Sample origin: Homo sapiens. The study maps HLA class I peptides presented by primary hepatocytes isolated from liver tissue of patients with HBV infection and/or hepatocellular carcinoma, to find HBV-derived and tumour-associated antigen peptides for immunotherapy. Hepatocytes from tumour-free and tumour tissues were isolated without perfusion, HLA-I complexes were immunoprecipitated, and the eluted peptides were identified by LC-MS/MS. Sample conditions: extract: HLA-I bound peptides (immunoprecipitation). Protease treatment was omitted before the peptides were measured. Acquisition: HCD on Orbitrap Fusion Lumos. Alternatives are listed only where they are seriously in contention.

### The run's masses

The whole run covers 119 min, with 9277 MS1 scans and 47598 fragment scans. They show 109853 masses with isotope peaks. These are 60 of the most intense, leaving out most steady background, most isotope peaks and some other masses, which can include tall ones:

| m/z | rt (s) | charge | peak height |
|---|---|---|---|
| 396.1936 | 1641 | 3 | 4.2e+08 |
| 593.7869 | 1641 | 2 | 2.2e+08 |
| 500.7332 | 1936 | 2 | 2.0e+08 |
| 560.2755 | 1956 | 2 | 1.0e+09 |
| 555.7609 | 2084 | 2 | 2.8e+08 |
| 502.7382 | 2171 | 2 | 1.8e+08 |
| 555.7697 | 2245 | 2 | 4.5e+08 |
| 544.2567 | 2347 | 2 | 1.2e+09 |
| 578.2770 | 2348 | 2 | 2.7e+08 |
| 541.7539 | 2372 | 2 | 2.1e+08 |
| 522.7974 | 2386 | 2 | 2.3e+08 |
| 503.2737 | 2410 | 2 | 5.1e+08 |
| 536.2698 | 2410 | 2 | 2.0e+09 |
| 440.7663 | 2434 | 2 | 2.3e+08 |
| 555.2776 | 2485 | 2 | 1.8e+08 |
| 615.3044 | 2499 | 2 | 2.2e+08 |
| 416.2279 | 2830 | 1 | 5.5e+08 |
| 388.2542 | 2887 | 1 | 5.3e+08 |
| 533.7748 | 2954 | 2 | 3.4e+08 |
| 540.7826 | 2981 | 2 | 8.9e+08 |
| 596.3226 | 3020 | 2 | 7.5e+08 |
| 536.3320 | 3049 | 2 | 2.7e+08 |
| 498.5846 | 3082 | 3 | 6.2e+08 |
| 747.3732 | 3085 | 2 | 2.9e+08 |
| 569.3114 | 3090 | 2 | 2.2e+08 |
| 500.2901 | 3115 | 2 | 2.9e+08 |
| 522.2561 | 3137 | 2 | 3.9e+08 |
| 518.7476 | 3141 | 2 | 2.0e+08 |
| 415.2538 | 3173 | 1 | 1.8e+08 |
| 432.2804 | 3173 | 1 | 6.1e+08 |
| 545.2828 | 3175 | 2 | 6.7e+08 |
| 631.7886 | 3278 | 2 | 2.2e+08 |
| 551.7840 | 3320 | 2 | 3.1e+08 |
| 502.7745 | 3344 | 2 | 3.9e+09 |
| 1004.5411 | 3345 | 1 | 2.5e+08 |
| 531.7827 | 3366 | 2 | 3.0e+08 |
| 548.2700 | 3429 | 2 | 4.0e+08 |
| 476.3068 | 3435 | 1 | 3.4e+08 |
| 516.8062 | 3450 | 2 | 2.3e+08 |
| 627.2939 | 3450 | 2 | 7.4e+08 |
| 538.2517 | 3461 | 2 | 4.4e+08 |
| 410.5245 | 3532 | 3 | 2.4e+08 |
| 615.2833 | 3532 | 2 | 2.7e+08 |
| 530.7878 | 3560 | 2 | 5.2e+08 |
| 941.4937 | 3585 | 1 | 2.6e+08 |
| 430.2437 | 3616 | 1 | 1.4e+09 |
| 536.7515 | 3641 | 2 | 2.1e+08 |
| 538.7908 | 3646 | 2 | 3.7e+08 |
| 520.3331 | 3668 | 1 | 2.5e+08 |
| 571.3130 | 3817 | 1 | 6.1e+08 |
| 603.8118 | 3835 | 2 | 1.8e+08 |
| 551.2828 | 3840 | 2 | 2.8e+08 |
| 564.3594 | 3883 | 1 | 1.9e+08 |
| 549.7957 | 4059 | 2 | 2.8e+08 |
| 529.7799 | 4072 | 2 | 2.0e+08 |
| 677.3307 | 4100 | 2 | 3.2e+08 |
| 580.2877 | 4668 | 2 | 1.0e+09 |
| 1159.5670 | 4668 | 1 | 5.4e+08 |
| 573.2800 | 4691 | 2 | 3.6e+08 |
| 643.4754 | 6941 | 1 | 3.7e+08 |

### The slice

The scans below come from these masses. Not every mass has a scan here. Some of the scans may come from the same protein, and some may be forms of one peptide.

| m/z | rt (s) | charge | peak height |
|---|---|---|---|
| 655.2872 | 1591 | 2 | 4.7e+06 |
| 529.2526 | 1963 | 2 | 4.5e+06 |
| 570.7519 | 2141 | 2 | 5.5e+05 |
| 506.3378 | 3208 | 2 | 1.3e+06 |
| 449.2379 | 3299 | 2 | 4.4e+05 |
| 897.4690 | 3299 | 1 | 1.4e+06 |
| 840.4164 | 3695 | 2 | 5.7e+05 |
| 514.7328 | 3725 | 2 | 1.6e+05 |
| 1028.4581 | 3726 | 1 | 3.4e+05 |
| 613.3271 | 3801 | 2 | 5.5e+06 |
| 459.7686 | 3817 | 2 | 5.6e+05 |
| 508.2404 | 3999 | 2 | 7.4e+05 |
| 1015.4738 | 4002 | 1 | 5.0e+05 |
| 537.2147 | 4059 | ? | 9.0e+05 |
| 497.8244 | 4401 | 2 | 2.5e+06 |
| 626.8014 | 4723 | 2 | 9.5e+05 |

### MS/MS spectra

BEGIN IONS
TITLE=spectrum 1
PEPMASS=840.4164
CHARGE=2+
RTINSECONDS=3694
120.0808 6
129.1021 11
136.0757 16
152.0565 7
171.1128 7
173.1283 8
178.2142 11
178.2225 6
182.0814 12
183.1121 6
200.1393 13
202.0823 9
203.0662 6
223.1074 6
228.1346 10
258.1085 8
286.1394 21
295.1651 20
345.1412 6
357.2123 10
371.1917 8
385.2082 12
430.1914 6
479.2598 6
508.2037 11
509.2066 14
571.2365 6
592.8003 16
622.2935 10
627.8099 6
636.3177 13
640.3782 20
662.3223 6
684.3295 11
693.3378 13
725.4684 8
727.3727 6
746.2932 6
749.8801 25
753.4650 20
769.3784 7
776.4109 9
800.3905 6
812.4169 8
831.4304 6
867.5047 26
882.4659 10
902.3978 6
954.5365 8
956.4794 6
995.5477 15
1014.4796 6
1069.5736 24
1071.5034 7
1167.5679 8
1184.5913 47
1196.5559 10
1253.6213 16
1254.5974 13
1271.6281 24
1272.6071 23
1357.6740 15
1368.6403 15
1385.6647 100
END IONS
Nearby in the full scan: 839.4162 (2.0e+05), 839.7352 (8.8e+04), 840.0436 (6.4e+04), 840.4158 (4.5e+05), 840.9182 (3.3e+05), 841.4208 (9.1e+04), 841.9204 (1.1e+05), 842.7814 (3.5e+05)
Proposed peptide: IGDVVRINSDDSNLY
Estimated probability: 99%
Source protein: Ras-related protein Rab-34 (RAB34, Q9BZG1)
Matched peaks: immonium Y 136.0757, b2 171.1128, y1 182.0814, IN-CO internal 200.1393, NS internal 202.0823, SD internal 203.0662, IN internal 228.1346, b3 286.1394, y2 295.1651, a4 357.2123, GDVV internal 371.1917, b4 385.2082, INSD internal 430.1914, b11^2 592.8003, b12^2 636.3177, b6 640.3782, b13-H2O^2 684.3295, b13^2 693.3378, a7 725.4684, b14^2 749.8801, b7 753.4650, b8 867.5047, b9 954.5365, b10 1069.5736, b11-NH3 1167.5679, b11 1184.5913, y10 1196.5559, b12-H2O 1253.6213, b12-NH3 1254.5974, b12 1271.6281, a13 1357.6740, b13-NH3 1368.6403, b13 1385.6647

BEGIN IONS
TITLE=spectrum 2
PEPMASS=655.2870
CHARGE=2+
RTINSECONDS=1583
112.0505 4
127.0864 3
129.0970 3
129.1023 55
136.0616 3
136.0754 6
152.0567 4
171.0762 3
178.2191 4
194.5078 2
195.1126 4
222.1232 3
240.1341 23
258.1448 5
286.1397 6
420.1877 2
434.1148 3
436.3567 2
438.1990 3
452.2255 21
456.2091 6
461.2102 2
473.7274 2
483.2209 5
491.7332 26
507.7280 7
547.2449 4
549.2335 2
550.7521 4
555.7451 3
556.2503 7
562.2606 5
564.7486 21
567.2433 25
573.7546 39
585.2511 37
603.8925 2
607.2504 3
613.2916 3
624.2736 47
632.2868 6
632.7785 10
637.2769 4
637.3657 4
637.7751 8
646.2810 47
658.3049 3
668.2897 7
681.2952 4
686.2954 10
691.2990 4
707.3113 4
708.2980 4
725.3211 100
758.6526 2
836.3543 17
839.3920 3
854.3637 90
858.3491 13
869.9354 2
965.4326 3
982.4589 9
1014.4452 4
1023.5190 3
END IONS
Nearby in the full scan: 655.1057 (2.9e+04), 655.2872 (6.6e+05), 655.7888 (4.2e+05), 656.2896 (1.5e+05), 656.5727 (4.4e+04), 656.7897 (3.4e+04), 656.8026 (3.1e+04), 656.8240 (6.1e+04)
Proposed peptide: [Gln->pyro-Glu]-QSEKETGDRNY
Estimated probability: 99%
Source protein: Glutaminase liver isoform, mitochondrial (GLS2, Q9UI32)
Matched peaks: immonium Y 136.0754, a2 171.0762, EK-H2O internal 240.1341, EK internal 258.1448, b4-H2O 438.1990, y3 452.2255, b4 456.2091, y8-NH3^2 483.2209, y8^2 491.7332, b9^2 507.7280, y9-H2O^2 547.2449, b10-H2O^2 555.7451, y9^2 556.2503, b10^2 564.7486, b5 585.2511, y5-NH3 607.2504, y5 624.2736, precursor-H2O^2 646.2810, a6 658.3049, b6-H2O 668.2897, b6 686.2954, y6-H2O 707.3113, y6-NH3 708.2980, y6 725.3211, y7-H2O 836.3543, y7 854.3637, b8 858.3491, y8-NH3 965.4326, y8 982.4589, b9 1014.4452

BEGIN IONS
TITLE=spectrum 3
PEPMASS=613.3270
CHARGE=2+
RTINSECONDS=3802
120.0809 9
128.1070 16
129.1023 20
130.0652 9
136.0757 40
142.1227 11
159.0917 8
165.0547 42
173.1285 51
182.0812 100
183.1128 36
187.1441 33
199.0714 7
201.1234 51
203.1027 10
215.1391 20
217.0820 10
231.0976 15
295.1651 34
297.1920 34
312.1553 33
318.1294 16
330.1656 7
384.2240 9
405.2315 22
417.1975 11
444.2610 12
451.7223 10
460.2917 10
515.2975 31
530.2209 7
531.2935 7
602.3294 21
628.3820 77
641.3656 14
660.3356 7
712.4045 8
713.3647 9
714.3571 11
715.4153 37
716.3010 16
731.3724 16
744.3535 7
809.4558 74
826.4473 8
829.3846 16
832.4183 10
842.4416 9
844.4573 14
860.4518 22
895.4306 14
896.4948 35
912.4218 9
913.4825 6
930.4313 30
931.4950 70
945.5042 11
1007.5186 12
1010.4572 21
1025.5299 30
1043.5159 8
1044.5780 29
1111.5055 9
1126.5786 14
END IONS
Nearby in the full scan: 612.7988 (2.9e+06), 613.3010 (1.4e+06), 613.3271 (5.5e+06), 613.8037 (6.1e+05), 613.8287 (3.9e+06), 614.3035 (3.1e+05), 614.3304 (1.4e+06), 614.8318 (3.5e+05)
Proposed peptide: VTESPAKFALY
Estimated probability: 99%
Source protein: Ras association domain-containing protein 3 (RASSF3, Q86WH2)
Matched peaks: immonium F 120.0809, immonium Y 136.0757, a2 173.1285, y1 182.0812, b2-H2O 183.1128, ES-H2O internal 199.0714, b2 201.1234, TE-CO internal 203.1027, ES internal 217.0820, TE internal 231.0976, y2 295.1651, PAK internal 297.1920, b3-H2O 312.1553, TES internal 318.1294, b3 330.1656, SPAK internal 384.2240, y7^2 405.2315, b4 417.1975, PAKF internal 444.2610, KFAL internal 460.2917, PAKFA internal 515.2975, PAKFAL internal 628.3820, y5 641.3656, y6 712.4045, y7 809.4558, b8-H2O 842.4416, b8 860.4518, y8 896.4948, b9-H2O 913.4825, b9 931.4950, y9-H2O 1007.5186, y9 1025.5299, b10 1044.5780, y10 1126.5786

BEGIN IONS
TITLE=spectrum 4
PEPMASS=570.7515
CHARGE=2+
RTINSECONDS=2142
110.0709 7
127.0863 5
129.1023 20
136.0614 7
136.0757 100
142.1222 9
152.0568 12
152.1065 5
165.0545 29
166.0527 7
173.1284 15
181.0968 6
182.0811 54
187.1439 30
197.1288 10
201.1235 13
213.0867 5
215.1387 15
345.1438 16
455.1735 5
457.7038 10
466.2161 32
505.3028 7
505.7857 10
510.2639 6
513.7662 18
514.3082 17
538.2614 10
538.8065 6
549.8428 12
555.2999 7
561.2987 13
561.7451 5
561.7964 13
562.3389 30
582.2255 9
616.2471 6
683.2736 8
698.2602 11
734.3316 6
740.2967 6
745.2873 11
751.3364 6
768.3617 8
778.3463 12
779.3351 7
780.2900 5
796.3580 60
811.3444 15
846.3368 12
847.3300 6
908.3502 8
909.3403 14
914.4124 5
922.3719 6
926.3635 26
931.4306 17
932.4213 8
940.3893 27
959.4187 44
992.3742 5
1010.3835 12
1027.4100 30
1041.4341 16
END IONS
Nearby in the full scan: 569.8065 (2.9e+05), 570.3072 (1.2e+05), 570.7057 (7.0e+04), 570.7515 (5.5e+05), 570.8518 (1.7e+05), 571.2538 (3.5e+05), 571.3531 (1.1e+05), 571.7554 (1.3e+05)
Proposed peptide: LTEGHSGNYY
Estimated probability: 99%
Source protein: Fc receptor-like protein 5 (FCRL5, Q96RD9)
Matched peaks: immonium H 110.0709, immonium Y 136.0757, y1 182.0811, a2 187.1439, b2-H2O 197.1288, b2 215.1387, y2 345.1438, y8-NH3^2 455.1735, a5 510.2639, b5 538.2614, precursor-H2O^2 561.7451, y6 740.2967, a8 768.3617, b8-H2O 778.3463, b8-NH3 779.3351, y7-NH3 780.2900, b8 796.3580, y8-H2O 908.3502, y8-NH3 909.3403, y8 926.3635, a9 931.4306, b9 959.4187, y9-NH3 1010.3835, y9 1027.4100

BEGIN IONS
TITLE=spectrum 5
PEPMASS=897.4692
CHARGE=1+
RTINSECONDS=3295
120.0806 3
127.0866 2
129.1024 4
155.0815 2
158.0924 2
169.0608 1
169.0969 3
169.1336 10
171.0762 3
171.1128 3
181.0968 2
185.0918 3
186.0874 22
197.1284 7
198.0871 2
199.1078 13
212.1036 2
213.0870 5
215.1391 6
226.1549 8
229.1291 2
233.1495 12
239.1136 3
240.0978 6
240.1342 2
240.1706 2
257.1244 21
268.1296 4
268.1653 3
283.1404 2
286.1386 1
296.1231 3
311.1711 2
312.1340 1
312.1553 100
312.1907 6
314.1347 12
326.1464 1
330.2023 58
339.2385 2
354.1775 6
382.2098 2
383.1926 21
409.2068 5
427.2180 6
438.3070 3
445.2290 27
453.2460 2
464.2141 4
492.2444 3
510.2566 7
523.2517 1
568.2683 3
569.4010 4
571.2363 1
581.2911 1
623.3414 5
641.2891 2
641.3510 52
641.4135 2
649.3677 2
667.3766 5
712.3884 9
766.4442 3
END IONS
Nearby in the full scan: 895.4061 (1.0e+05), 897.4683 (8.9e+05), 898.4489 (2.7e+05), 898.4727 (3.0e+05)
Proposed peptide: NAAPVDPTL
Estimated probability: 99%
Source protein: Parafibromin (CDC73, Q6P1J9)
Matched peaks: a2 158.0924, AP internal 169.0969, PV-CO internal 169.1336, PT-CO internal 171.1128, PT-H2O internal 181.0968, DP-CO internal 185.0918, b2 186.0874, PV internal 197.1284, PT internal 199.1078, DP internal 213.0870, y2-H2O 215.1391, a3 229.1291, y2 233.1495, AAP internal 240.1342, b3 257.1244, APV internal 268.1653, DPT-H2O internal 296.1231, PVD internal 312.1553, y3-H2O 312.1907, DPT internal 314.1347, y3 330.2023, b4 354.1775, APVD internal 383.1926, PVDP internal 409.2068, y4-H2O 427.2180, y4 445.2290, b5 453.2460, PVDPT internal 510.2566, b6 568.2683, y6-H2O 623.3414, y6 641.3510, y7 712.3884

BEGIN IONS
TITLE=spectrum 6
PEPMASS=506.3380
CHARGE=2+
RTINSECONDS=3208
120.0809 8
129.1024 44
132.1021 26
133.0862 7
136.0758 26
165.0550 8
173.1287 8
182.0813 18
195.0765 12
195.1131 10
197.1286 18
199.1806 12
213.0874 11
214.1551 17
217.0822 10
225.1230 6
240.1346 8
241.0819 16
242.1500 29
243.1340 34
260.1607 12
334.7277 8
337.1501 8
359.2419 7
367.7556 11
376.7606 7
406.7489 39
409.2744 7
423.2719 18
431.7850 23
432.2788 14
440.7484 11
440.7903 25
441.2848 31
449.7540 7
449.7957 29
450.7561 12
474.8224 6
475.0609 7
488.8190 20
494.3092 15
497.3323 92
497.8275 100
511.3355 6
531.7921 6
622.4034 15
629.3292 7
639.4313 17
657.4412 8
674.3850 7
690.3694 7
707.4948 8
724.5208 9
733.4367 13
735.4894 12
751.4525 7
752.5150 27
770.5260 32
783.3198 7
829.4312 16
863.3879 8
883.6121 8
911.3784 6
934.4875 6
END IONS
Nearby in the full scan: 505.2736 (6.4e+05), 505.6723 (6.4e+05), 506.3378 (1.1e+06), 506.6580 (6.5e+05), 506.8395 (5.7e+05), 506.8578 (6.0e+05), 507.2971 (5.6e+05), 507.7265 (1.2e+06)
Proposed peptide: QLLRKIQL
Estimated probability: 99%
Source protein: 26S proteasome non-ATPase regulatory subunit 13 (PSMD13, Q9UNM6)
Matched peaks: y1 132.1021, a2 214.1551, b2-NH3 225.1230, b2 242.1500, y2-NH3 243.1340, y2 260.1607, b6-H2O^2 367.7556, b6^2 376.7606, b7-H2O^2 431.7850, b7-NH3^2 432.2788, b7^2 440.7903, b4-NH3 494.3092, precursor-H2O^2 497.3323, precursor-NH3^2 497.8275, b4 511.3355, b5-NH3 622.4034, b5 639.4313, y5 657.4412, a6 724.5208, b6-NH3 735.4894, b6 752.5150, y6 770.5260, y7 883.6121

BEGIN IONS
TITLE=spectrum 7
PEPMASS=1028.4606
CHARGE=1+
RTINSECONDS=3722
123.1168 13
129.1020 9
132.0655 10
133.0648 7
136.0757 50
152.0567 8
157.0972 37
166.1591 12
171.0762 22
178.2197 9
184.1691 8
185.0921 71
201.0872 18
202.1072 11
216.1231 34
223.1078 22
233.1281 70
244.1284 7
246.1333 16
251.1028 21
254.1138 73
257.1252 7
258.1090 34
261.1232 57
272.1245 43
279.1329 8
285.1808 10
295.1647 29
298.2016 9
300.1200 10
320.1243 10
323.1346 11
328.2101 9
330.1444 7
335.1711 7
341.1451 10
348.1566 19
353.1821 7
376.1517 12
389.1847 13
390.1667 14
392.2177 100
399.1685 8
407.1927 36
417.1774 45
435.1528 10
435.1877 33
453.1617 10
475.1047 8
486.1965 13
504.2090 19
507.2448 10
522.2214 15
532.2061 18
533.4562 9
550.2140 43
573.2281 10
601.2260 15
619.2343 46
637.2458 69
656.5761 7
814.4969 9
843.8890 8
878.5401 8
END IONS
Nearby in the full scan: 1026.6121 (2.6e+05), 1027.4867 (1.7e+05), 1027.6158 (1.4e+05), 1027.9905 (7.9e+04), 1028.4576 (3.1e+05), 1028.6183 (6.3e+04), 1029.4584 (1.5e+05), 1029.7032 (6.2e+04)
Proposed peptide: SPSYSDPYL
Estimated probability: 99%
Source protein: Transcriptional enhancer factor TEF-3 (TEAD4, Q15561)
Matched peaks: immonium Y 136.0757, a2 157.0972, b2 185.0921, SY-CO internal 223.1078, PY-CO internal 233.1281, a3 244.1284, SY internal 251.1028, PY internal 261.1232, b3 272.1245, y2 295.1647, SDP internal 300.1200, PSY-H2O internal 330.1444, PSY internal 348.1566, DPY internal 376.1517, y3 392.2177, a4 407.1927, b4-H2O 417.1774, b4 435.1877, SYSD internal 453.1617, b5-H2O 504.2090, y4 507.2448, b5 522.2214, PSYSD internal 550.2140, b6-H2O 619.2343, b6 637.2458

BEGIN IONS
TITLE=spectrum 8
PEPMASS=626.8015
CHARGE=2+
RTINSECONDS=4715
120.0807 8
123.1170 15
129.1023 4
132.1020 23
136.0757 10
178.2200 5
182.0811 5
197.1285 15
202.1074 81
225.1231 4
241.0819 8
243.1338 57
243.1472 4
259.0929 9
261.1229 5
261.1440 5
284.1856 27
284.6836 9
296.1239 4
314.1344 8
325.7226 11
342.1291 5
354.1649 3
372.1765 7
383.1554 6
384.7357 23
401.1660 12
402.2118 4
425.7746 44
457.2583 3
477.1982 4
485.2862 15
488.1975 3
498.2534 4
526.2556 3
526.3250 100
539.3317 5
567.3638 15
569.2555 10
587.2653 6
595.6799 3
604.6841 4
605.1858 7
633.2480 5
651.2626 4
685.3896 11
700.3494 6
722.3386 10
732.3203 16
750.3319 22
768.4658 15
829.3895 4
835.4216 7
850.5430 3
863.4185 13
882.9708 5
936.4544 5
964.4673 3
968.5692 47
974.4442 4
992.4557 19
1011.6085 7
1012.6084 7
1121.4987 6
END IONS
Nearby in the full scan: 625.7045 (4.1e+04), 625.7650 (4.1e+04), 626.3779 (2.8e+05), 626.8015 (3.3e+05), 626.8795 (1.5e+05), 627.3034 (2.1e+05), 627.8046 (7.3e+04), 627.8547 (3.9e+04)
Proposed peptide: YPSESSVLEEL
Estimated probability: 99%
Source protein: Phostensin (PPP1R18, Q6NYC8)
Matched peaks: y1 132.1020, immonium Y 136.0757, y2-H2O 243.1338, b2 261.1229, y2 261.1440, PSE-H2O internal 296.1239, PSE internal 314.1344, y3-H2O 372.1765, PSES internal 401.1660, b4 477.1982, PSESS internal 488.1975, PSESSV internal 587.2653, b6-H2O 633.2480, b6 651.2626, a7 722.3386, b7-H2O 732.3203, b7 750.3319, a8 835.4216, b8 863.4185, a9 964.4673, b9-H2O 974.4442, b9 992.4557, b10 1121.4987

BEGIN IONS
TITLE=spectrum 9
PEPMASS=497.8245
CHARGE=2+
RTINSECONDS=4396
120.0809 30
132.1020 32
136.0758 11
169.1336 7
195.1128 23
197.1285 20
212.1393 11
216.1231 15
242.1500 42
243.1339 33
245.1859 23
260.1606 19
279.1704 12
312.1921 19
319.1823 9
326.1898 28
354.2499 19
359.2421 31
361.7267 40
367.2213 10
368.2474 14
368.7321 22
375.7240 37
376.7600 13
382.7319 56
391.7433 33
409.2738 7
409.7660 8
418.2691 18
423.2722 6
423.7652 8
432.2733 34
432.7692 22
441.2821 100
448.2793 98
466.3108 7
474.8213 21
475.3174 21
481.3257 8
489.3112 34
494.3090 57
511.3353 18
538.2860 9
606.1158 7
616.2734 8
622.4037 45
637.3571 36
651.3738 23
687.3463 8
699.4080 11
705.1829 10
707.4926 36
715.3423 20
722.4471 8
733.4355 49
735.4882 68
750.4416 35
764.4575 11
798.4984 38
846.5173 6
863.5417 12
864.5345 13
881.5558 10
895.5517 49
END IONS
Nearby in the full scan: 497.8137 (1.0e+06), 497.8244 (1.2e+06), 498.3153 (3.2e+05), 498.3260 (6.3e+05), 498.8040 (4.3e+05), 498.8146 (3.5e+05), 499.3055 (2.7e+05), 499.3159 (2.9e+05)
Against scan 6, this peptide measures about 17.03 Da lighter. Shared peaks include scan 6's y1 and y2. Moved by the same mass, divided by the ion's charge: scan 6's b4 to 494.3090, b5 to 622.4037, b6 to 735.4882, b6^2 to 368.2474, b7^2 to 432.2733.
Proposed peptide: [Gln->pyro-Glu]-QLLRKIQL
Estimated probability: 85%
Source protein: 26S proteasome non-ATPase regulatory subunit 13 (PSMD13, Q9UNM6)
Matched peaks: y1 132.1020, a2 197.1285, y2-H2O 242.1500, y2-NH3 243.1339, y2 260.1606, b6-H2O^2 359.2421, b6^2 368.2474, b7-H2O^2 423.2722, b7-NH3^2 423.7652, b7^2 432.2733, a4 466.3108, precursor-NH3^2 489.3112, b4 494.3090, b5 622.4037, a6 707.4926, b6 735.4882, b7-NH3 846.5173, b7 863.5417
Probable second peptide in the scan: VPFRHLLL/2 at m/z 497.81, with y2 245.1859, b5 637.3571, b6 750.4416, y6 798.4984, y7 895.5517

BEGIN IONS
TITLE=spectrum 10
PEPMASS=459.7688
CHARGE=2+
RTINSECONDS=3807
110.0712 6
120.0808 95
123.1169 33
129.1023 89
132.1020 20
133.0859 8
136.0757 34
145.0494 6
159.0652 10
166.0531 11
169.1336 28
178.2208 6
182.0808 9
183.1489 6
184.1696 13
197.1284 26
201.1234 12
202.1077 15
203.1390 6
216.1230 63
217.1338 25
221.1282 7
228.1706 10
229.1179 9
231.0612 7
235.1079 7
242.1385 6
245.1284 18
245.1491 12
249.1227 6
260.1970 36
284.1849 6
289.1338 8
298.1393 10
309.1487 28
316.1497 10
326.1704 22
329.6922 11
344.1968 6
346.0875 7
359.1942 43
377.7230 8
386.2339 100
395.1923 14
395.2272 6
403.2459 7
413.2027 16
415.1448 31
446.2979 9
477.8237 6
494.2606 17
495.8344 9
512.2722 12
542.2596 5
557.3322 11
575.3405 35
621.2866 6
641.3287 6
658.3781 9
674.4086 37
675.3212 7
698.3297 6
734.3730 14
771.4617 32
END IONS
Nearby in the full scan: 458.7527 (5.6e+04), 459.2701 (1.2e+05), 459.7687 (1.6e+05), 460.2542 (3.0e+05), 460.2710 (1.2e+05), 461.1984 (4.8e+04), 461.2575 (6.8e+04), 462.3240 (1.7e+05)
Proposed peptide: FPVESVKL
Estimated probability: 99%
Source protein: Pinin (PNN, Q9H307)
Matched peaks: immonium F 120.0808, y1 132.1020, a2 217.1338, b2 245.1284, y2 260.1970, VES-H2O internal 298.1393, VES internal 316.1497, PVE internal 326.1704, b3 344.1968, y7-NH3^2 377.7230, y7^2 386.2339, PVES internal 413.2027, y4 446.2979, PVESV internal 512.2722, b5-H2O 542.2596, y5-H2O 557.3322, y5 575.3405, b6-H2O 641.3287, y6 674.4086, y7 771.4617

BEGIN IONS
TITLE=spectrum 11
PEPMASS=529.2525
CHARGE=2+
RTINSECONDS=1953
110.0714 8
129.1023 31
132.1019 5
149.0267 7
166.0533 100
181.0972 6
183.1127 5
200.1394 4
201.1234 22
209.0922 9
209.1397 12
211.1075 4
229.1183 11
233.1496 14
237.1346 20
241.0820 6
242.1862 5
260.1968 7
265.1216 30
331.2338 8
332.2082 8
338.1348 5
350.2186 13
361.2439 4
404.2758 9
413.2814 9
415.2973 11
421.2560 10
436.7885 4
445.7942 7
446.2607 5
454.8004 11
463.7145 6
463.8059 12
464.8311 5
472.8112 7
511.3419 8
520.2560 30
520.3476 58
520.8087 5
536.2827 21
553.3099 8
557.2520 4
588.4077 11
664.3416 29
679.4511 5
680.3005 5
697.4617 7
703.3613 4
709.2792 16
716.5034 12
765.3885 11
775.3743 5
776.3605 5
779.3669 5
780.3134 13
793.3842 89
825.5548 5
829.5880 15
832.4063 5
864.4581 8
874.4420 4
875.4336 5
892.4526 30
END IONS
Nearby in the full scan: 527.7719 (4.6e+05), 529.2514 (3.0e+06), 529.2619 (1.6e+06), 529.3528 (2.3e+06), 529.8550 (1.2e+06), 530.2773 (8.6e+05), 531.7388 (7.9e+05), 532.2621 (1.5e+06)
Proposed peptide: HVIADQEVM[Oxidation]
Estimated probability: 99%
Source protein: Pinin (PNN, Q9H307)
Matched peaks: immonium H 110.0714, y1 166.0533, y2-CH4SO 201.1234, a2 209.1397, b2 237.1346, y2 265.1216, b3-H2O 332.2082, b3 350.2186, b4 421.2560, b5 536.2827, b6 664.3416, a7 765.3885, b7-H2O 775.3743, b7-NH3 776.3605, b7 793.3842, a8 864.4581, b8-H2O 874.4420, b8-NH3 875.4336, b8 892.4526
Probable second peptide in the scan: EVLKKVKTL/2 at m/z 529.35, with y1 132.1019, b2 229.1183, y2 233.1496, y3 361.2439, y5 588.4077, b6 697.4617, y6 716.5034, b7 825.5548, y7 829.5880

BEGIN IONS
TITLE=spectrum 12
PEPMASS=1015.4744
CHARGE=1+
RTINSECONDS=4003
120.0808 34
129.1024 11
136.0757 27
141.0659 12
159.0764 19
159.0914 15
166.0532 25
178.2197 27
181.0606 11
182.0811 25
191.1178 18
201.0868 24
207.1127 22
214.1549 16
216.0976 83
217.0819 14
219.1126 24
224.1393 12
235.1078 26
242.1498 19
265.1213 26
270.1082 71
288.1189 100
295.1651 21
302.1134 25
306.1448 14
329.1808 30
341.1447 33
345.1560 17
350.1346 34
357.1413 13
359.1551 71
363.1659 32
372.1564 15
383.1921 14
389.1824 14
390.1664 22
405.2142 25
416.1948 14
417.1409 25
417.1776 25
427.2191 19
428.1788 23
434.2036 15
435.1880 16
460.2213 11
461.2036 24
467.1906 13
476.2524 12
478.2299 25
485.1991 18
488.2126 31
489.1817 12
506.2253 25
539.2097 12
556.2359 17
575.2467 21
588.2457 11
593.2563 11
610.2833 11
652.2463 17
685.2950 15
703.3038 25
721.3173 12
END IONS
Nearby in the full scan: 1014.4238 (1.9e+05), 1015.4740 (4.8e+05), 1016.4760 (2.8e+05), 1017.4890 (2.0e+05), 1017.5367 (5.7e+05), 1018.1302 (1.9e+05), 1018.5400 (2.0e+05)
Proposed peptide: ASEAFSQLY
Estimated probability: 99%
Source protein: Transcription factor Gibbin (AHDC1, Q5TGY3)
Matched peaks: immonium F 120.0808, immonium Y 136.0757, b2 159.0764, y1 182.0811, b3 288.1189, y2 295.1651, AFS internal 306.1448, SQL internal 329.1808, b4-H2O 341.1447, FSQ-H2O internal 345.1560, b4 359.1551, FSQ internal 363.1659, y3-H2O 405.2142, AFSQ internal 434.2036, SEAF internal 435.1880, FSQL internal 476.2524, a5 478.2299, b5-H2O 488.2126, b5 506.2253, b6-H2O 575.2467, b6 593.2563, b7-H2O 703.3038, b7 721.3173

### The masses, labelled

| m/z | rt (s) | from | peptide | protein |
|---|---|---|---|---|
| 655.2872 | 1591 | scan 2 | [Gln->pyro-Glu]-QSEKETGDRNY | GLS2 |
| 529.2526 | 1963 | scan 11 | HVIADQEVM[Oxidation] | PNN |
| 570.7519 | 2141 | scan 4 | LTEGHSGNYY | FCRL5 |
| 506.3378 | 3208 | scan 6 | QLLRKIQL | PSMD13 |
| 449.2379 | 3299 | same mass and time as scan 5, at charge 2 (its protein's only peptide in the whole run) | NAAPVDPTL | CDC73 (rests on one peptide) |
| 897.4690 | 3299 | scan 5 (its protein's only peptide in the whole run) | NAAPVDPTL | CDC73 (rests on one peptide) |
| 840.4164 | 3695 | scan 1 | IGDVVRINSDDSNLY | RAB34 |
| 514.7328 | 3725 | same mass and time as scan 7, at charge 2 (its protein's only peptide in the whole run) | SPSYSDPYL | TEAD4 (rests on one peptide) |
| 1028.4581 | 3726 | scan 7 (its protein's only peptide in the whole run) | SPSYSDPYL | TEAD4 (rests on one peptide) |
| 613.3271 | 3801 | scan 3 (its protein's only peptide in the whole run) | VTESPAKFALY | RASSF3 (rests on one peptide) |
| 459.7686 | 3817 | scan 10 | FPVESVKL | PNN |
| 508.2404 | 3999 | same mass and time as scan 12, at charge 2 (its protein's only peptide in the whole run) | ASEAFSQLY | AHDC1 (rests on one peptide) |
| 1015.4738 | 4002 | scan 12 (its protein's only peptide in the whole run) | ASEAFSQLY | AHDC1 (rests on one peptide) |
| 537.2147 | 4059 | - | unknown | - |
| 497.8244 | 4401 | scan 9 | [Gln->pyro-Glu]-QLLRKIQL | PSMD13 |
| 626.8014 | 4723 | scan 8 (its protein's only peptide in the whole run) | YPSESSVLEEL | PPP1R18 (rests on one peptide) |

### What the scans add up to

- Scans 10 and 11: 2 peptides of Pinin (PNN, Q9H307). These scans cover residues 398-406 and 530-537 of its 717 residues.